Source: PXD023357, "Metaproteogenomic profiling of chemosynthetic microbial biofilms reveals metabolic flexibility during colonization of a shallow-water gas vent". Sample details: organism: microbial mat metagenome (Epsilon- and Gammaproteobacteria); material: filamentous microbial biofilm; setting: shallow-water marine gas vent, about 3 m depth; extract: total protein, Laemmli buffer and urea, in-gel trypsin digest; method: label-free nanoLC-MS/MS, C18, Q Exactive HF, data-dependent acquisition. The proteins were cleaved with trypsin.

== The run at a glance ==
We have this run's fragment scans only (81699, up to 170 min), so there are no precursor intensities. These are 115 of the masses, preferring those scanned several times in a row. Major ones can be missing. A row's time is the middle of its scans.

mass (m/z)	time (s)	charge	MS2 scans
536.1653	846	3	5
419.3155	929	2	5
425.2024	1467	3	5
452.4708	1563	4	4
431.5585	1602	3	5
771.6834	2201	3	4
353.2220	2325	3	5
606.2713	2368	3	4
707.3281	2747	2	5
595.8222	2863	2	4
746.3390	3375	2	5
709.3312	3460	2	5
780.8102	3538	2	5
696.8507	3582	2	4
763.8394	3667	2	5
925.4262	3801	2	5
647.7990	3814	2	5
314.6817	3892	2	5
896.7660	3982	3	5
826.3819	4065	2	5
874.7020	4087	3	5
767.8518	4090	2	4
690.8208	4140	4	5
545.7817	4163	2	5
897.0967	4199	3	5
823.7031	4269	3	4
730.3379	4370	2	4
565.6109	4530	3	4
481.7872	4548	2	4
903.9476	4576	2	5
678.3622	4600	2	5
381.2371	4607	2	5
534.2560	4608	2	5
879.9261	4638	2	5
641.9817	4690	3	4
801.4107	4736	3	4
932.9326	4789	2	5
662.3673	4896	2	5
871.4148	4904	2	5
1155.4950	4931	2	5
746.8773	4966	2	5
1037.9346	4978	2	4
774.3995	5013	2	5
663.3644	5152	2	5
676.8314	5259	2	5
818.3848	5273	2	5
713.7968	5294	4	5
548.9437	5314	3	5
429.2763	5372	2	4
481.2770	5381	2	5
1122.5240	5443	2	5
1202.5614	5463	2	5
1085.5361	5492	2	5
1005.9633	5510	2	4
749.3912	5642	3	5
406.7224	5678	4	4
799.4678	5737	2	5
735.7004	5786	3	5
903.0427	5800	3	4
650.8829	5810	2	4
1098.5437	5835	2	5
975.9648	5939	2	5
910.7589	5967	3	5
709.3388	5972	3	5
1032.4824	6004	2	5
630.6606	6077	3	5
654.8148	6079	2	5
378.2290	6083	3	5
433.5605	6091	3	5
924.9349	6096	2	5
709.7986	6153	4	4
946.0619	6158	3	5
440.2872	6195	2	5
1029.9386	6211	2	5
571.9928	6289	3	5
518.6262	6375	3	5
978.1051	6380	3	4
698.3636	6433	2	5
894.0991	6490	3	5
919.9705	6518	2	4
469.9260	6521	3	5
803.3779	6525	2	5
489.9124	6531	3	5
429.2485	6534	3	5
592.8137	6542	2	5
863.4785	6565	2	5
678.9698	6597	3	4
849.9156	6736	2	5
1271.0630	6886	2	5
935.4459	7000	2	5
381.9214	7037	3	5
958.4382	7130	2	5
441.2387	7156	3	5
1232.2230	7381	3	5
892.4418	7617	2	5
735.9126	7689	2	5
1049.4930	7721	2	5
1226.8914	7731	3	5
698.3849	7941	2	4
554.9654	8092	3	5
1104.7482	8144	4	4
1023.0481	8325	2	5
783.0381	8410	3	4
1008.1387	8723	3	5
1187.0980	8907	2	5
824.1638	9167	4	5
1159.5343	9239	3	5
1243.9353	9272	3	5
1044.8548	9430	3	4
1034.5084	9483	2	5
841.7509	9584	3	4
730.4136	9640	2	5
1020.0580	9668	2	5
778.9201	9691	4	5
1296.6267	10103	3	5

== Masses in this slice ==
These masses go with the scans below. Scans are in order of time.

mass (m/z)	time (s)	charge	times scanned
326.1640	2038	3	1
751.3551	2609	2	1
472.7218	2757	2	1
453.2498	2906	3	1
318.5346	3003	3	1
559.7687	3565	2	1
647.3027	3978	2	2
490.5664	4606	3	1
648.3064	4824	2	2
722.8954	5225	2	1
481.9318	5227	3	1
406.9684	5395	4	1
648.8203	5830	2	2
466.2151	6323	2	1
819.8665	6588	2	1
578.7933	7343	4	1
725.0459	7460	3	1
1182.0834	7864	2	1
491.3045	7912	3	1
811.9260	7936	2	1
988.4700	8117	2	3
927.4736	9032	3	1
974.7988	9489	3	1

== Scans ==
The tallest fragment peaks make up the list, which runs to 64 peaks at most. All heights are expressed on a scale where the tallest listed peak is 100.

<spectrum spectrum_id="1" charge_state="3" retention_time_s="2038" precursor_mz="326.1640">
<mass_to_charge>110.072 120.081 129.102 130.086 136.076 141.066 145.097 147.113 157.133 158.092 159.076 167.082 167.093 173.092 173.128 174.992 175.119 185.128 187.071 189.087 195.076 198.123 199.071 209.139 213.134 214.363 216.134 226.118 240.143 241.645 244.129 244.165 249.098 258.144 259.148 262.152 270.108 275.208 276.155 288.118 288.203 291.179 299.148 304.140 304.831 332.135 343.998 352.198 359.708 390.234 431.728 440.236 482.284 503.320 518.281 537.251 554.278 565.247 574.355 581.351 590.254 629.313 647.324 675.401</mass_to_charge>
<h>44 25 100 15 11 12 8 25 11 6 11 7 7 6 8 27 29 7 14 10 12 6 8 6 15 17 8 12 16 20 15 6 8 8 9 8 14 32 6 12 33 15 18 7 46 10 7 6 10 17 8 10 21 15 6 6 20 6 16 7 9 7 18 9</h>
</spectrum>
Labelled peaks:
  175.119 y1
  288.203 y2
  213.134 y3++
  482.284 y4
  241.645 y4++
  581.351 y5
  291.179 y5++
  359.708 y6++
  240.143 y6+++
  158.092 y1-NH3
  195.076 b2-CH4SO
  332.135 b3-CH4SO
  304.831 precursor-CH4SO+++
  110.072 Imm-H
Peptide: [Gln->pyro-Glu]-QM[Oxidation]HVGHLR - very high, 99%

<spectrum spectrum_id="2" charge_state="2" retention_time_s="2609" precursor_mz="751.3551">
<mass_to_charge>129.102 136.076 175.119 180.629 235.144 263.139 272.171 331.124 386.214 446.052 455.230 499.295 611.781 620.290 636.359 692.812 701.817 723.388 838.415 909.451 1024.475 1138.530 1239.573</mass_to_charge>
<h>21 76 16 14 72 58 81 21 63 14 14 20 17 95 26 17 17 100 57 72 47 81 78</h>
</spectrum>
Labelled peaks:
  175.119 y1
  272.171 y2
  386.214 y3
  499.295 y4
  636.359 y5
  723.388 y6
  838.415 y7
  909.451 y8
  455.230 y8++
  1024.475 y9
  1138.530 y10
  1239.573 y11
  620.290 y11++
  701.817 y12++
  263.139 b2
  611.781 y11-NH3++
  692.812 y12-H2O++
  235.144 a2
  331.124 int TND
  136.076 Imm-Y
Peptide: VYTNDADSHINPR - very high, 99%

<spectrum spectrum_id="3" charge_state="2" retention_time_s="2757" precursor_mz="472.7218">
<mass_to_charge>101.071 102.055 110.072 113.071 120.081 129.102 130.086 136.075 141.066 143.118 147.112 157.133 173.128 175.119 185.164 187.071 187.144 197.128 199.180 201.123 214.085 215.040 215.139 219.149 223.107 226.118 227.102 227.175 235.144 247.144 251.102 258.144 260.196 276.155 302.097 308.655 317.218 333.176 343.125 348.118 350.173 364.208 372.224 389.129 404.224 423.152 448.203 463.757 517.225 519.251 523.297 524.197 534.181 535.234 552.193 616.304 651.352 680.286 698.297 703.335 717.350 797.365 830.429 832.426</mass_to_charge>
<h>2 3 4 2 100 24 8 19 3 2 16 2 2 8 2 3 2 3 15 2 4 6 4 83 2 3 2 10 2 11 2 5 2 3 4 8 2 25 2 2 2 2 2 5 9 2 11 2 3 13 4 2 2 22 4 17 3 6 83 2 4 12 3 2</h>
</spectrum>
Labelled peaks:
  147.112 y1
  276.155 y2
  333.176 y3
  448.203 y4
  535.234 y5
  698.297 y6
  797.365 y7
  247.144 b2
  129.102 y1-H2O
  130.086 y1-NH3
  258.144 y2-H2O
  517.225 y5-H2O
  680.286 y6-H2O
  219.149 a2
  187.071 int GE
  223.107 int YS-CO
  251.102 int YS
  302.097 int DGE
  389.129 int SDGE
  423.152 int YSDG
  102.055 Imm-E
  120.081 Imm-F
  136.075 Imm-Y
Peptide: FVYSDGEK - very high, 99%

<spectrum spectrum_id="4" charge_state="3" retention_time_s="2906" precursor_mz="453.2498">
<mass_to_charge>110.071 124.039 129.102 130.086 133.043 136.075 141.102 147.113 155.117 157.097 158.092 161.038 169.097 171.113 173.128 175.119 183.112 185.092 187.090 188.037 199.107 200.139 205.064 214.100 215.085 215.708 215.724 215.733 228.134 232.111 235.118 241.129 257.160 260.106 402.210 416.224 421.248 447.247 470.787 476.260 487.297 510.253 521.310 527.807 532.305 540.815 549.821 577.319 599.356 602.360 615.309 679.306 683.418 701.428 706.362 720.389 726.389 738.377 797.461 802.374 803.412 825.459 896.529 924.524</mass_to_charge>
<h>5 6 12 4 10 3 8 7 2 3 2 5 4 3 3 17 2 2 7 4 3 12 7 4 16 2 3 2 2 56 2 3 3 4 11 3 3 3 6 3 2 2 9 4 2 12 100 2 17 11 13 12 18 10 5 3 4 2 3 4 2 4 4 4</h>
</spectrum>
Labelled peaks:
  175.119 y1
  487.297 y4
  683.418 y6
  470.787 y8++
  521.310 y9++
  549.821 y10++
  599.356 y11++
  260.106 b2
  158.092 y1-NH3
  257.160 y2-NH3
  540.815 y10-H2O++
  133.043 a1
  232.111 a2
  447.247 precursor-H2O+++
  129.102 int VG-CO
  157.097 int VG
  416.224 int GTTR
Peptide: C[Carbamidomethyl]VGTTRPVNVVR - very high, 99%

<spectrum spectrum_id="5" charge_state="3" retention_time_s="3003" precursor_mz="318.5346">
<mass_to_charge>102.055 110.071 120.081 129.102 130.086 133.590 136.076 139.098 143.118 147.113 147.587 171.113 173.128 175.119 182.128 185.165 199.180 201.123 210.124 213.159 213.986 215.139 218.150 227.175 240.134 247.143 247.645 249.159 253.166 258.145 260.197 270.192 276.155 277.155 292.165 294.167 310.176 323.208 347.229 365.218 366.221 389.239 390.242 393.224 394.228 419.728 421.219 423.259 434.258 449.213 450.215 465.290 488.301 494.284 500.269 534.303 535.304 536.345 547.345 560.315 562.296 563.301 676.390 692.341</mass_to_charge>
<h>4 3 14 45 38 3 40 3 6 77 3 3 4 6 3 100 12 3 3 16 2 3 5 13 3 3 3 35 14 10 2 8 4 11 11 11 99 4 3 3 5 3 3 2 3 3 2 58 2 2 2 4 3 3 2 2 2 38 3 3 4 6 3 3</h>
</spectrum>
Labelled peaks:
  147.113 y1
  260.197 y2
  347.229 y3
  547.345 y5
  294.167 b2
  147.587 b2++
  494.284 b4
  247.645 b4++
  129.102 y1-H2O
  130.086 y1-NH3
  390.242 y7-H2O++
  276.155 b2-H2O
  389.239 b3-H2O
  676.390 b6-H2O
  110.071 Imm-H
Peptide: RHLSLSIK - very high, 99%

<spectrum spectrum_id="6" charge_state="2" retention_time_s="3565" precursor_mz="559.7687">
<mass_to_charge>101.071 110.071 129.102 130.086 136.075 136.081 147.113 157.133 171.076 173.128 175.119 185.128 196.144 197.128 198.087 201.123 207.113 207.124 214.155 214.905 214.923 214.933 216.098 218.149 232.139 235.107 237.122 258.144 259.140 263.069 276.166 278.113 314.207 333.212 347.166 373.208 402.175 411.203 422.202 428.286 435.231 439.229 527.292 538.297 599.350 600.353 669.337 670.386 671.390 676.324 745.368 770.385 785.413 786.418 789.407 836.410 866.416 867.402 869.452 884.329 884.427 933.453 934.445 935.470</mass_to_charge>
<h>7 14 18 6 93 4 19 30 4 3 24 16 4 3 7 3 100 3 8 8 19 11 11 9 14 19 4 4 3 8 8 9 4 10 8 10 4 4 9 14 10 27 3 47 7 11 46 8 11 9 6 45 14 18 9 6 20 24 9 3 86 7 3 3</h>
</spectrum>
Labelled peaks:
  175.119 y1
  276.166 y2
  439.229 y3
  538.297 y4
  669.337 y5
  770.385 y6
  884.427 y7
  235.107 b2
  259.140 y2-NH3
  422.202 y3-NH3
  866.416 y7-H2O
  867.402 y7-NH3
  207.113 a2
  198.087 int NT-H2O
  216.098 int NT
  278.113 int YN
  136.075 Imm-Y
Peptide: AYNTMVYTR - very high, 99%

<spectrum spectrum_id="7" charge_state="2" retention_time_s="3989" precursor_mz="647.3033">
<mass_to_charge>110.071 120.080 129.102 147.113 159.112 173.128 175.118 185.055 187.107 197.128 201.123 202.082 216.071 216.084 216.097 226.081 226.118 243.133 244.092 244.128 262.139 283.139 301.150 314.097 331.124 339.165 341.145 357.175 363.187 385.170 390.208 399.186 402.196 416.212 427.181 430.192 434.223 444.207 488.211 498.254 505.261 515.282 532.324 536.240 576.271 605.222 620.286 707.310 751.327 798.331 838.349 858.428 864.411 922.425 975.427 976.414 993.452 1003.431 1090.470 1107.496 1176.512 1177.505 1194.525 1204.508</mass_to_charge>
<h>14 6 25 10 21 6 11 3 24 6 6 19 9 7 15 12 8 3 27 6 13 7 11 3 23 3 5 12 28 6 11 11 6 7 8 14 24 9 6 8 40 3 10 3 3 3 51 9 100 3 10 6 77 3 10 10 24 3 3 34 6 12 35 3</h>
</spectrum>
Labelled peaks:
  147.113 y1
  262.139 y2
  363.187 y3
  434.223 y4
  505.261 y5
  620.286 y6
  751.327 y7
  864.411 y8
  993.452 y9
  1107.496 y10
  1194.525 y11
  187.107 b2
  301.150 b3
  430.192 b4
  129.102 y1-H2O
  244.128 y2-H2O
  416.212 y4-H2O
  1090.470 y10-NH3
  1176.512 y11-H2O
  1177.505 y11-NH3
  283.139 b3-H2O
  159.112 a2
  402.196 a4
  202.082 int SN
  216.097 int NE-CO
  226.081 int NE-H2O
  243.133 int EL
  244.092 int NE
  331.124 int SNE
  339.165 int NEL-H2O
  357.175 int NEL
  444.207 int SNEL
Peptide: VSNELMDAATDK - very high, 99%

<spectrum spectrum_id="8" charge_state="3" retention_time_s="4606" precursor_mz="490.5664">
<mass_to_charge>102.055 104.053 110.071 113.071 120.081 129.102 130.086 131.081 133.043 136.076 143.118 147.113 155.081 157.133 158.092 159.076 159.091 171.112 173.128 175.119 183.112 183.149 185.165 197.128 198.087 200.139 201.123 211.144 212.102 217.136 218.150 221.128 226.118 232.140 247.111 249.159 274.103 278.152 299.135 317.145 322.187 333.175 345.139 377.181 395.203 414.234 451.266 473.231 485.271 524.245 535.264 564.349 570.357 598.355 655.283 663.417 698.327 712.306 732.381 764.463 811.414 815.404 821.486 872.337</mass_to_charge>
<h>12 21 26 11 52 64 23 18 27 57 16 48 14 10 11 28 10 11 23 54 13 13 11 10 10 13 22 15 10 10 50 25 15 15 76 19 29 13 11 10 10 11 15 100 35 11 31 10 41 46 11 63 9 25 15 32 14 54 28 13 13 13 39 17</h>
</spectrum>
Labelled peaks:
  175.119 y1
  232.140 y2
  395.203 y3
  524.245 y4
  655.283 y5
  712.306 y6
  872.337 y7
  414.234 b4
  485.271 b5
  598.355 b6
  815.404 b8
  158.092 y1-NH3
  570.357 a6
  102.055 Imm-E
  104.053 Imm-M
  133.043 Imm-C(cam)
  136.076 Imm-Y
Peptide: KGDIALC[Carbamidomethyl]GMEYGR - very high, 99%

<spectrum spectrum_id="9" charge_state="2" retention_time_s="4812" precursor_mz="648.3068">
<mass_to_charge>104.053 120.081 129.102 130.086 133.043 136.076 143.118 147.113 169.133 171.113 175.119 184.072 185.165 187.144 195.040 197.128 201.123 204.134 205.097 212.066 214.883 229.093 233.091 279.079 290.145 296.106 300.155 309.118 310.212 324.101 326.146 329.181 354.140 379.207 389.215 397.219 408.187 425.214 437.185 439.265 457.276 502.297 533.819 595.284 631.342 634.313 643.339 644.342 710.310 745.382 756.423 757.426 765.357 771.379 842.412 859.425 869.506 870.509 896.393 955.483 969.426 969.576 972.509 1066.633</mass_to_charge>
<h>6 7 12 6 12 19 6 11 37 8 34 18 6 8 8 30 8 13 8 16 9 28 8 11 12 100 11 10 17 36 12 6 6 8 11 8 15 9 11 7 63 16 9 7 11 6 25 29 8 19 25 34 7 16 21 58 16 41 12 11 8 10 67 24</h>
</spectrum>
Labelled peaks:
  175.119 y1
  290.145 y2
  389.215 y3
  502.297 y4
  631.342 y5
  745.382 y6
  859.425 y7
  972.509 y8
  324.101 b2
  437.185 b3
  955.483 y8-NH3
  133.043 a1
  296.106 a2
  136.076 Imm-Y
Peptide: C[Carbamidomethyl]YLNNELVDR - very high, 99%

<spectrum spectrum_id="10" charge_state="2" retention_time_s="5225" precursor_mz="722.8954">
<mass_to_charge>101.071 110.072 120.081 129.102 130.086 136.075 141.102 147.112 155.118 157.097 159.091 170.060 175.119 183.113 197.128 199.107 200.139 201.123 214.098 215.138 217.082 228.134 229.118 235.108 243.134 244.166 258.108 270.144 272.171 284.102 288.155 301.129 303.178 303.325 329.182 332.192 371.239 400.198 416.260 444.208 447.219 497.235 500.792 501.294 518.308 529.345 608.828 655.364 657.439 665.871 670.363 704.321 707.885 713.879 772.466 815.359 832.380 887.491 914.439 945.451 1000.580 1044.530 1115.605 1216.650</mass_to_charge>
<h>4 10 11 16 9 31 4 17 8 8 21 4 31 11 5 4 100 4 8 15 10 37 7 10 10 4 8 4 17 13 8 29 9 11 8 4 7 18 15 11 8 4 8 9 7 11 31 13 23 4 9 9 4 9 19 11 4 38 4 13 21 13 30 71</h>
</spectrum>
Labelled peaks:
  175.119 y1
  303.178 y2
  416.260 y3
  529.345 y4
  657.439 y5
  772.466 y6
  887.491 y7
  1000.580 y8
  500.792 y8++
  1115.605 y9
  1216.650 y10
  608.828 y10++
  228.134 b2
  329.182 b3
  444.208 b4
  200.139 a2
  713.879 precursor-NH3++
  197.128 int IT-H2O
  201.123 int DI-CO
  215.138 int IT
  217.082 int TD
  229.118 int DI
  101.071 Imm-Q
  501.294 y8++ M+1
Peptide: NITDIDDKIIQR via the M+1 peak - very high, 99%

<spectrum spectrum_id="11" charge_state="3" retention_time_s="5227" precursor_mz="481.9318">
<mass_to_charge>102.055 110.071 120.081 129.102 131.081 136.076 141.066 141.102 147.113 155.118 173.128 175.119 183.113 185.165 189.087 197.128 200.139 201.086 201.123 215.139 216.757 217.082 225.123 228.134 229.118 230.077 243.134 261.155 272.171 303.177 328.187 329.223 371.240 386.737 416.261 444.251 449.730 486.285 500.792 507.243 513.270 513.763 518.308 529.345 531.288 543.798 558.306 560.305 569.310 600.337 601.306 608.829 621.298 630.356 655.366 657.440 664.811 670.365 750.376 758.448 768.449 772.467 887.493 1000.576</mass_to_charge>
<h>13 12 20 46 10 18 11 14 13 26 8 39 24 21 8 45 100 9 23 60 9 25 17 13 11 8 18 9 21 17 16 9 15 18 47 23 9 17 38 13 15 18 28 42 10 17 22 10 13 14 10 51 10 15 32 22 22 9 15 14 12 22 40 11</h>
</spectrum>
Labelled peaks:
  175.119 y1
  303.177 y2
  416.261 y3
  529.345 y4
  657.440 y5
  329.223 y5++
  772.467 y6
  386.737 y6++
  887.493 y7
  444.251 y7++
  1000.576 y8
  500.792 y8++
  558.306 y9++
  608.829 y10++
  228.134 b2
  200.139 a2
Peptide: NITDIDDKIIQR - very high, 99%

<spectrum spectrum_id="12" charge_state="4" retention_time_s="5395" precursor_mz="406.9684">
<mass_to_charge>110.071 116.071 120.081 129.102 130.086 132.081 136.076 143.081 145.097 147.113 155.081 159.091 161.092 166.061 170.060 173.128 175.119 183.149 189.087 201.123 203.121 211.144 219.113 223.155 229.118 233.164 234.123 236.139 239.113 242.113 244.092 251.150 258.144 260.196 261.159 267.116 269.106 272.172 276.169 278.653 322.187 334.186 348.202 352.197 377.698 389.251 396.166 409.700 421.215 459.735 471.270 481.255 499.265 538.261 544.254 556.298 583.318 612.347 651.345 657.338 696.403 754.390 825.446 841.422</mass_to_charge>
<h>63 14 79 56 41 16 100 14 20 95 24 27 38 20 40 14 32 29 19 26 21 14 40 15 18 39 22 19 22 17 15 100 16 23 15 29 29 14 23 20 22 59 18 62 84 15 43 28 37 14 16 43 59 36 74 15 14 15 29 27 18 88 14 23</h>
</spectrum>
Labelled peaks:
  147.113 y1
  544.254 y4
  657.338 y5
  754.390 y6
  377.698 y6++
  841.422 y7
  421.215 y7++
  251.150 b2
  352.197 b3
  499.265 b4
  612.347 b5
  129.102 y1-H2O
  130.086 y1-NH3
  258.144 y2-H2O
  334.186 b3-H2O
  481.255 b4-H2O
  223.155 a2
  471.270 a4
  161.092 int TS-CO
  183.149 int PI-CO
  189.087 int TS
  211.144 int PI
  233.164 int FI-CO
  239.113 int HT
  261.159 int FI
  269.106 int HM
  348.202 int PIH
  110.071 Imm-H
  120.081 Imm-F
Peptide: IHTFIATSPIHMEK - very high, 99%

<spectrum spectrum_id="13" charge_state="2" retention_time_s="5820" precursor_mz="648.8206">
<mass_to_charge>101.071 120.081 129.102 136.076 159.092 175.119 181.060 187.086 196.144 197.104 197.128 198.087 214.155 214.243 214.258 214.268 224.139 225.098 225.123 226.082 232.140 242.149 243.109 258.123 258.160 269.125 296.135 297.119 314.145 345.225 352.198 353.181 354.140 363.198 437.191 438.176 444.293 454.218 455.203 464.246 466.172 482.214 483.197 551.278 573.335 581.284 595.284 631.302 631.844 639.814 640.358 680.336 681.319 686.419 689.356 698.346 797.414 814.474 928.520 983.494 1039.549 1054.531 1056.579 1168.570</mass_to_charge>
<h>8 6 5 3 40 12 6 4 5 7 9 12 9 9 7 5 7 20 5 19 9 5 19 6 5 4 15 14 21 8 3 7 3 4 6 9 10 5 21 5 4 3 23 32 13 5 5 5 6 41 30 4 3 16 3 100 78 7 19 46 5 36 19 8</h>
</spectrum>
Labelled peaks:
  175.119 y1
  363.198 y3
  464.246 y4
  551.278 y5
  698.346 y6
  797.414 y7
  983.494 y8
  1054.531 y9
  1168.570 y10
  243.109 b2
  314.145 b3
  680.336 y6-H2O
  681.319 y6-NH3
  225.098 b2-H2O
  226.082 b2-NH3
  296.135 b3-H2O
  297.119 b3-NH3
  482.214 b4-H2O
  483.197 b4-NH3
  581.284 b5-H2O
  101.071 a1
  639.814 precursor-H2O++
  258.123 int AW
  120.081 Imm-F
  159.092 Imm-W
Peptide: QNAWVFSTSTR - very high, 99%

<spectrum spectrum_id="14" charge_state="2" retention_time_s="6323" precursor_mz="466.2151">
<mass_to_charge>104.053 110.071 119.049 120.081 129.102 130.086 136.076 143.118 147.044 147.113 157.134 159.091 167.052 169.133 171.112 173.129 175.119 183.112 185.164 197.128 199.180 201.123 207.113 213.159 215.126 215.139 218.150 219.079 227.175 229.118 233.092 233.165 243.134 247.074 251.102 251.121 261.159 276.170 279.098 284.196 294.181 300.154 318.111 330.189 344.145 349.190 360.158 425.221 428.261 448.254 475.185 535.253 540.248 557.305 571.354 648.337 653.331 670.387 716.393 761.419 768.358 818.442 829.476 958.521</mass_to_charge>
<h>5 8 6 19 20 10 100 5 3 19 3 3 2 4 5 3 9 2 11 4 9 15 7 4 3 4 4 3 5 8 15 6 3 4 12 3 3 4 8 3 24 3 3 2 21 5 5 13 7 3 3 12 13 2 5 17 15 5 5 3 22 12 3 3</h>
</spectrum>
Labelled peaks:
  147.113 y1
  294.181 y2
  425.221 y3
  540.248 y4
  653.331 y5
  768.358 y6
  279.098 b2
  129.102 y1-H2O
  130.086 y1-NH3
  276.170 y2-H2O
  251.102 a2
  201.123 int DI-CO
  219.079 int DM-CO
  229.118 int DI
  247.074 int DM
  344.145 int DID
  360.158 int IDM
  475.185 int DIDM
  104.053 Imm-M
  120.081 Imm-F
  136.076 Imm-Y
Peptide: YDIDMFK - high, 95%

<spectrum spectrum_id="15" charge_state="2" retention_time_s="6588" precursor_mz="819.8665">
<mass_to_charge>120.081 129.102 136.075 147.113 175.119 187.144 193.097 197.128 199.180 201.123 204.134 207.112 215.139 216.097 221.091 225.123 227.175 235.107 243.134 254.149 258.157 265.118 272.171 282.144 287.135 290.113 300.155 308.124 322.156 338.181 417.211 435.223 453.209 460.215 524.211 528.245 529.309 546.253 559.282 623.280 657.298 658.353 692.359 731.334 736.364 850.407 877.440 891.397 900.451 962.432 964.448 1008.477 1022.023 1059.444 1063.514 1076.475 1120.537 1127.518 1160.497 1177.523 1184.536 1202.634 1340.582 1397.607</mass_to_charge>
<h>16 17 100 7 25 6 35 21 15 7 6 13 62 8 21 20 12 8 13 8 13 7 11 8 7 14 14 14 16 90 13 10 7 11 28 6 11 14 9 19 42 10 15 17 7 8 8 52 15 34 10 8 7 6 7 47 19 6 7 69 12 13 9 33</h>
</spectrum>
Labelled peaks:
  175.119 y1
  322.156 y2
  524.211 y4
  623.280 y5
  736.364 y6
  850.407 y7
  964.448 y8
  1127.518 y9
  1184.536 y10
  221.091 b2
  308.124 b3
  258.157 y2-CH4SO
  460.215 y4-CH4SO
  559.282 y5-CH4SO
  900.451 y8-CH4SO
  1063.514 y9-CH4SO
  1120.537 y10-CH4SO
  657.298 y11-H2O++
  290.113 b3-H2O
  193.097 a2
  120.081 Imm-F
  136.075 Imm-Y
Peptide: GYSFGYNNLVSDM[Oxidation]R - very high, 99%
Probably mixed in: EIGYTNAAYGFDYR/2 at m/z 820.37, with b2 243.134, b3 300.155, y2 338.181, y3 453.209, y7 891.397, y8 962.432, y9 1076.475, y10 1177.523, y11 1340.582, y12 1397.607

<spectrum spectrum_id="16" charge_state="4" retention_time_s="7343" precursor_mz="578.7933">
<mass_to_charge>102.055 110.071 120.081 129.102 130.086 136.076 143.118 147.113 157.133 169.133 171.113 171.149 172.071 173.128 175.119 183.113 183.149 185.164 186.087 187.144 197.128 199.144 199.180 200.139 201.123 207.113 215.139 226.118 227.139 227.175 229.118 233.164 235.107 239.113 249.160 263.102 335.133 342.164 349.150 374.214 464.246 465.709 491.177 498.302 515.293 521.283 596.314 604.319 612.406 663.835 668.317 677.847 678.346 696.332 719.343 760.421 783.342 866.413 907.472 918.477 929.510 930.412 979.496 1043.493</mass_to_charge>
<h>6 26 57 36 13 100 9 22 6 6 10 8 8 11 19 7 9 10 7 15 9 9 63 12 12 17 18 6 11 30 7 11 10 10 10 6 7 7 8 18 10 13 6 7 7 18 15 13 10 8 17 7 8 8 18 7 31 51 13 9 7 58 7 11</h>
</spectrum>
Labelled peaks:
  147.113 y1
  498.302 y4
  907.472 y8
  235.107 b2
  349.150 b3
  129.102 y1-H2O
  130.086 y1-NH3
  207.113 a2
  110.071 Imm-H
  136.076 Imm-Y
Peptide: YANVYAM[Oxidation]LYANLGNTHHTIK via the M+2 peak - low, 60% / none of these - low, 40%

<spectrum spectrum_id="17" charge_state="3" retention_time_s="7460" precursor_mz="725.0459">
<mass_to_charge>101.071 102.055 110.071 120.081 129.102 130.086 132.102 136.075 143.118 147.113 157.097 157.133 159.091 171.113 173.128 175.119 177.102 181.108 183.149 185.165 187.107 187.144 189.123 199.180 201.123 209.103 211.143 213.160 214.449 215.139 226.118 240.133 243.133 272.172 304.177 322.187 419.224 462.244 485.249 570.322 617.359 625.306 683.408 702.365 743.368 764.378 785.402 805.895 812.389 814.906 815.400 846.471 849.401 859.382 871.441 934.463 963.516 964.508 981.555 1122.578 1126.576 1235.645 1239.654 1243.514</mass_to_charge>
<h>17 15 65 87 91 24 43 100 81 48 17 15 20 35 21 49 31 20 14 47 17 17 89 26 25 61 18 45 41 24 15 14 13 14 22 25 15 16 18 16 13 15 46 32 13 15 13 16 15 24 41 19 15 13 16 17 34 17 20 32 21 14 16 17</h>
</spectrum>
Labelled peaks:
  132.102 y1
  189.123 y2
  570.322 b5
  683.408 b6
  846.471 b7
  1235.645 b10
  764.378 b12++
  814.906 b13++
  871.441 b14++
  171.113 y2-H2O
  805.895 b13-H2O++
  934.463 b16-H2O++
  101.071 Imm-Q
  102.055 Imm-E
  136.075 Imm-Y
  815.400 b13++ M+1
Peptide: KIEAQIYM[Oxidation]NKYETLGSVGL - very high, 99%

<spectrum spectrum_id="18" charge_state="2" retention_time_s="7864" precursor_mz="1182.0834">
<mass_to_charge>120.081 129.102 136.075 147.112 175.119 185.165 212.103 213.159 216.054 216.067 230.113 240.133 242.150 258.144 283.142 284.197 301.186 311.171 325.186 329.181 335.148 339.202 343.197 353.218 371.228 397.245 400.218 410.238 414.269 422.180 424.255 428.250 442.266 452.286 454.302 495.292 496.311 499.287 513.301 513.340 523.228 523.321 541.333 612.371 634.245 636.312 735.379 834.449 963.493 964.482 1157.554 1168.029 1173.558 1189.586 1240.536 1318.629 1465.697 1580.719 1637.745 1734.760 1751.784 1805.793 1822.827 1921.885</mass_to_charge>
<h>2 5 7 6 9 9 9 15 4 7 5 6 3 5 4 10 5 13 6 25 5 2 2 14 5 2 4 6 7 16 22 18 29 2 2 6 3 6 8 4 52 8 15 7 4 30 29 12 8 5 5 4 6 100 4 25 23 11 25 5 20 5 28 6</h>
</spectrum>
Labelled peaks:
  175.119 y1
  335.148 y2
  422.180 y3
  523.228 y4
  636.312 y5
  735.379 y6
  834.449 y7
  963.493 y8
  1189.586 y10
  1318.629 y11
  1465.697 y12
  1580.719 y13
  1637.745 y14
  1751.784 y15
  1822.827 y16
  1921.885 y17
  213.159 b2
  284.197 b3
  371.228 b4
  442.266 b5
  541.333 b6
  612.371 b7
  1734.760 y15-NH3
  1805.793 y16-NH3
  353.218 b4-H2O
  424.255 b5-H2O
  523.321 b6-H2O
  1157.554 b12-NH3
  185.165 a2
  414.269 a5
  513.340 a6
  1173.558 precursor-NH3++
  212.103 int ASA-H2O
  230.113 int ASA
  240.133 int SAV-H2O
  242.150 int AVA
  258.144 int SAV
  329.181 int ASAV
  343.197 int IASA
  120.081 Imm-F
Peptide: VIASAVANGDFEPEEVVITSC[Carbamidomethyl]R - very high, 99%

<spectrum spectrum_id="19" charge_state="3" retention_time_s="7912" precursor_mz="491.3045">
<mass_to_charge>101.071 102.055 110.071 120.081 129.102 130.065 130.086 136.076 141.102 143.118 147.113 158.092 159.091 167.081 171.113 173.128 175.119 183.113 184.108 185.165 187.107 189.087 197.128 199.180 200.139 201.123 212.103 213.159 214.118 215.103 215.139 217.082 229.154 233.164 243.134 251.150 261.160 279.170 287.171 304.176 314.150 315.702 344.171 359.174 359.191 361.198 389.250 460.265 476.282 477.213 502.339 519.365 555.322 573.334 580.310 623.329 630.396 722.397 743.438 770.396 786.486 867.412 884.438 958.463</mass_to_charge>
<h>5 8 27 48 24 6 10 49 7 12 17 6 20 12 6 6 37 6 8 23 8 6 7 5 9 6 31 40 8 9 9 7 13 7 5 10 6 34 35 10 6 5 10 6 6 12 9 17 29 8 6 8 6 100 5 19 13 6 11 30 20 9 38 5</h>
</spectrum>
Labelled peaks:
  175.119 y1
  389.250 y3
  476.282 y4
  573.334 y5
  287.171 y5++
  743.438 y7
  502.339 b4
  630.396 b5
  315.702 b5++
  786.486 b7
  158.092 y1-NH3
  555.322 y5-H2O
  101.071 Imm-Q
  120.081 Imm-F
Peptide: KLLFQVGIPSTIR - very high, 99%

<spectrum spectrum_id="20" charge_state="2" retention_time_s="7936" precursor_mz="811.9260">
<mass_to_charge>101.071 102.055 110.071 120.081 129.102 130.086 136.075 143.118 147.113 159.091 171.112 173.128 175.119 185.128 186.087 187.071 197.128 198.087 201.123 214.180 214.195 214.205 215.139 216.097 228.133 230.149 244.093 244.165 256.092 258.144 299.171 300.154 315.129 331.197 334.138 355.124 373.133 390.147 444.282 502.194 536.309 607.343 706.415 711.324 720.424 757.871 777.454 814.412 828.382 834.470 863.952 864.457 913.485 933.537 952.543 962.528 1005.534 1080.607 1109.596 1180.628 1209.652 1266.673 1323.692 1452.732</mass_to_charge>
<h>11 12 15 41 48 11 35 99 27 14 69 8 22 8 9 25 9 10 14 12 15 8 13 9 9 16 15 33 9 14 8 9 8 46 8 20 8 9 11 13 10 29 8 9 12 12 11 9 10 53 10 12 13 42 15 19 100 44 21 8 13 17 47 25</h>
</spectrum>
Labelled peaks:
  147.113 y1
  244.165 y2
  331.197 y3
  444.282 y4
  607.343 y5
  720.424 y6
  834.470 y7
  933.537 y8
  1080.607 y9
  1209.652 y10
  1266.673 y11
  1323.692 y12
  1452.732 y13
  171.112 b2
  300.154 b3
  129.102 y1-H2O
  130.086 y1-NH3
  143.118 a2
  173.128 int LS-CO
  187.071 int EG
  201.123 int LS
  228.133 int NL
  244.093 int EGG
  334.138 int GEF
  373.133 int EGGE
  102.055 Imm-E
  120.081 Imm-F
  136.075 Imm-Y
Peptide: AVEGGEFVNLYLSPK - very high, 99%

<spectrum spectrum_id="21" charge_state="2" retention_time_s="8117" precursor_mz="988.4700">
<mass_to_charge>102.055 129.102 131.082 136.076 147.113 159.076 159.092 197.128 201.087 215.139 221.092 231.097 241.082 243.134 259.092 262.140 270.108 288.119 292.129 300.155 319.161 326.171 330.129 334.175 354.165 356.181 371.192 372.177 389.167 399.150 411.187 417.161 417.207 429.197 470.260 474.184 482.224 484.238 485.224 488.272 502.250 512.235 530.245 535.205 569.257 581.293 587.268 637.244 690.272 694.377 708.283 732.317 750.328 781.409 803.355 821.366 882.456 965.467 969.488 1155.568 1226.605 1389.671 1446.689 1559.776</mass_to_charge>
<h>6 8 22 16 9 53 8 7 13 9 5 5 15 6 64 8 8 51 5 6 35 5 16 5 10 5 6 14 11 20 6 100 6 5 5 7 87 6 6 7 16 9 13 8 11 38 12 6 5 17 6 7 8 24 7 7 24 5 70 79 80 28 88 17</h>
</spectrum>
Labelled peaks: -
Peptide: none found

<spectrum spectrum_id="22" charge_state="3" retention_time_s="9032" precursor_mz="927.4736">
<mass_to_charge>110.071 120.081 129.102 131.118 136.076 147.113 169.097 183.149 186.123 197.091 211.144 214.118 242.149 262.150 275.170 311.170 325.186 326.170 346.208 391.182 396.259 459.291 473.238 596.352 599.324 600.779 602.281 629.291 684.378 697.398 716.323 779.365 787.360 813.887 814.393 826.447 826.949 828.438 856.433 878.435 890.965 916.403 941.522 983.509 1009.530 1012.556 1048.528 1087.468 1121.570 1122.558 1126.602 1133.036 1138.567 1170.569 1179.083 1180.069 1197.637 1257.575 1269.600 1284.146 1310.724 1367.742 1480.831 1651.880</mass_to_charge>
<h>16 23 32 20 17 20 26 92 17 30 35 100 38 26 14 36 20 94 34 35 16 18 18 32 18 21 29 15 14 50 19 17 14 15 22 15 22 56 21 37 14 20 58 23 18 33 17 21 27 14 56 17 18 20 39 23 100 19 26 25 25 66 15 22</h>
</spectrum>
Labelled peaks:
  147.113 y1
  275.170 y2
  346.208 y3
  459.291 y4
  596.352 y5
  697.398 y6
  828.438 y7
  941.522 y8
  1012.556 y9
  1126.602 y10
  1197.637 y11
  599.324 y11++
  1310.724 y12
  1367.742 y13
  684.378 y13++
  1480.831 y14
  1651.880 y16
  826.447 y16++
  890.965 y17++
  983.509 y19++
  1121.570 y21++
  1179.083 y22++
  1284.146 y24++
  856.433 y24+++
  214.118 b2
  311.170 b3
  129.102 y1-H2O
  1170.569 y22-NH3++
  197.091 b2-NH3
  186.123 a2
  183.149 int PI-CO
  211.144 int PI
  242.149 int GIA
  325.186 int NPI
  326.170 int PID
  473.238 int PIDF
  602.281 int PIDFE
  716.323 int PIDFEN
  110.071 Imm-H
  120.081 Imm-F
  826.949 y16++ M+1
Peptide: VNPIDFENAEGNLGIANALMTHLAQK - very high, 99%

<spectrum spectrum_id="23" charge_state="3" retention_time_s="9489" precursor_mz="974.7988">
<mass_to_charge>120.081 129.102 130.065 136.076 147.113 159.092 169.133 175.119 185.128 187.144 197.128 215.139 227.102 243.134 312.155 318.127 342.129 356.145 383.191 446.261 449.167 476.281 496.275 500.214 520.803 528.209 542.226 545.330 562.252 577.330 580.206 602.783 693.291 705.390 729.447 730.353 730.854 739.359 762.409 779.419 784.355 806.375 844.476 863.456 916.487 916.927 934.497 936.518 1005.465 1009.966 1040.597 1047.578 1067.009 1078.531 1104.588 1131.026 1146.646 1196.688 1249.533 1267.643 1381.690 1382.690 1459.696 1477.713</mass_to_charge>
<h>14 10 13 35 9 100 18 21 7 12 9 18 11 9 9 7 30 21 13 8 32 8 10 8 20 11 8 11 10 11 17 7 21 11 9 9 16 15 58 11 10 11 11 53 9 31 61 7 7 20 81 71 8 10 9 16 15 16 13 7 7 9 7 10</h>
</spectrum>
Labelled peaks:
  476.281 y4
  577.330 y5
  705.390 y6
  762.409 y7
  863.456 y8
  934.497 y9
  1047.578 y10
  1146.646 y11
  449.167 b3
  580.206 b4
  693.291 b5
  806.375 b6
  1005.465 b8
  1249.533 b10
  916.487 y9-H2O
  185.128 int IA
  227.102 int EP
  318.127 int MW
  342.129 int DEP
  356.145 int EPE
  528.209 int PEDW
  562.252 int MWMI
  159.092 Imm-W
Peptide: MMWMILQADEPEDWVIATGQTTSVR[Methyl] - very low, 35% / none of these - moderate, 65%

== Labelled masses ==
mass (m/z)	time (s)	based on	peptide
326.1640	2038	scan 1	[Gln->pyro-Glu]-QM[Oxidation]HVGHLR
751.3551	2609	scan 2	VYTNDADSHINPR
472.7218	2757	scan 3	FVYSDGEK
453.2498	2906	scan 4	C[Carbamidomethyl]VGTTRPVNVVR
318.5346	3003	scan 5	RHLSLSIK
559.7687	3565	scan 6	AYNTMVYTR
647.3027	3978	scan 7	VSNELMDAATDK
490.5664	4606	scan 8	KGDIALC[Carbamidomethyl]GMEYGR
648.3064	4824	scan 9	C[Carbamidomethyl]YLNNELVDR
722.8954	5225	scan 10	NITDIDDKIIQR via the M+1 peak
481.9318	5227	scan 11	NITDIDDKIIQR
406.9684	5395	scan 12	IHTFIATSPIHMEK
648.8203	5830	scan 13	QNAWVFSTSTR
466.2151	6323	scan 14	YDIDMFK
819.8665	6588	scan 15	GYSFGYNNLVSDM[Oxidation]R
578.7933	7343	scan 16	YANVYAM[Oxidation]LYANLGNTHHTIK via the M+2 peak (uncertain)
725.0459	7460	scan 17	KIEAQIYM[Oxidation]NKYETLGSVGL
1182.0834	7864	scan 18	VIASAVANGDFEPEEVVITSC[Carbamidomethyl]R
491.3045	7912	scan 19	KLLFQVGIPSTIR
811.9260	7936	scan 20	AVEGGEFVNLYLSPK
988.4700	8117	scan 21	not assigned
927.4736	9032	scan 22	VNPIDFENAEGNLGIANALMTHLAQK
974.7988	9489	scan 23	MMWMILQADEPEDWVIATGQTTSVR[Methyl] (only a guess)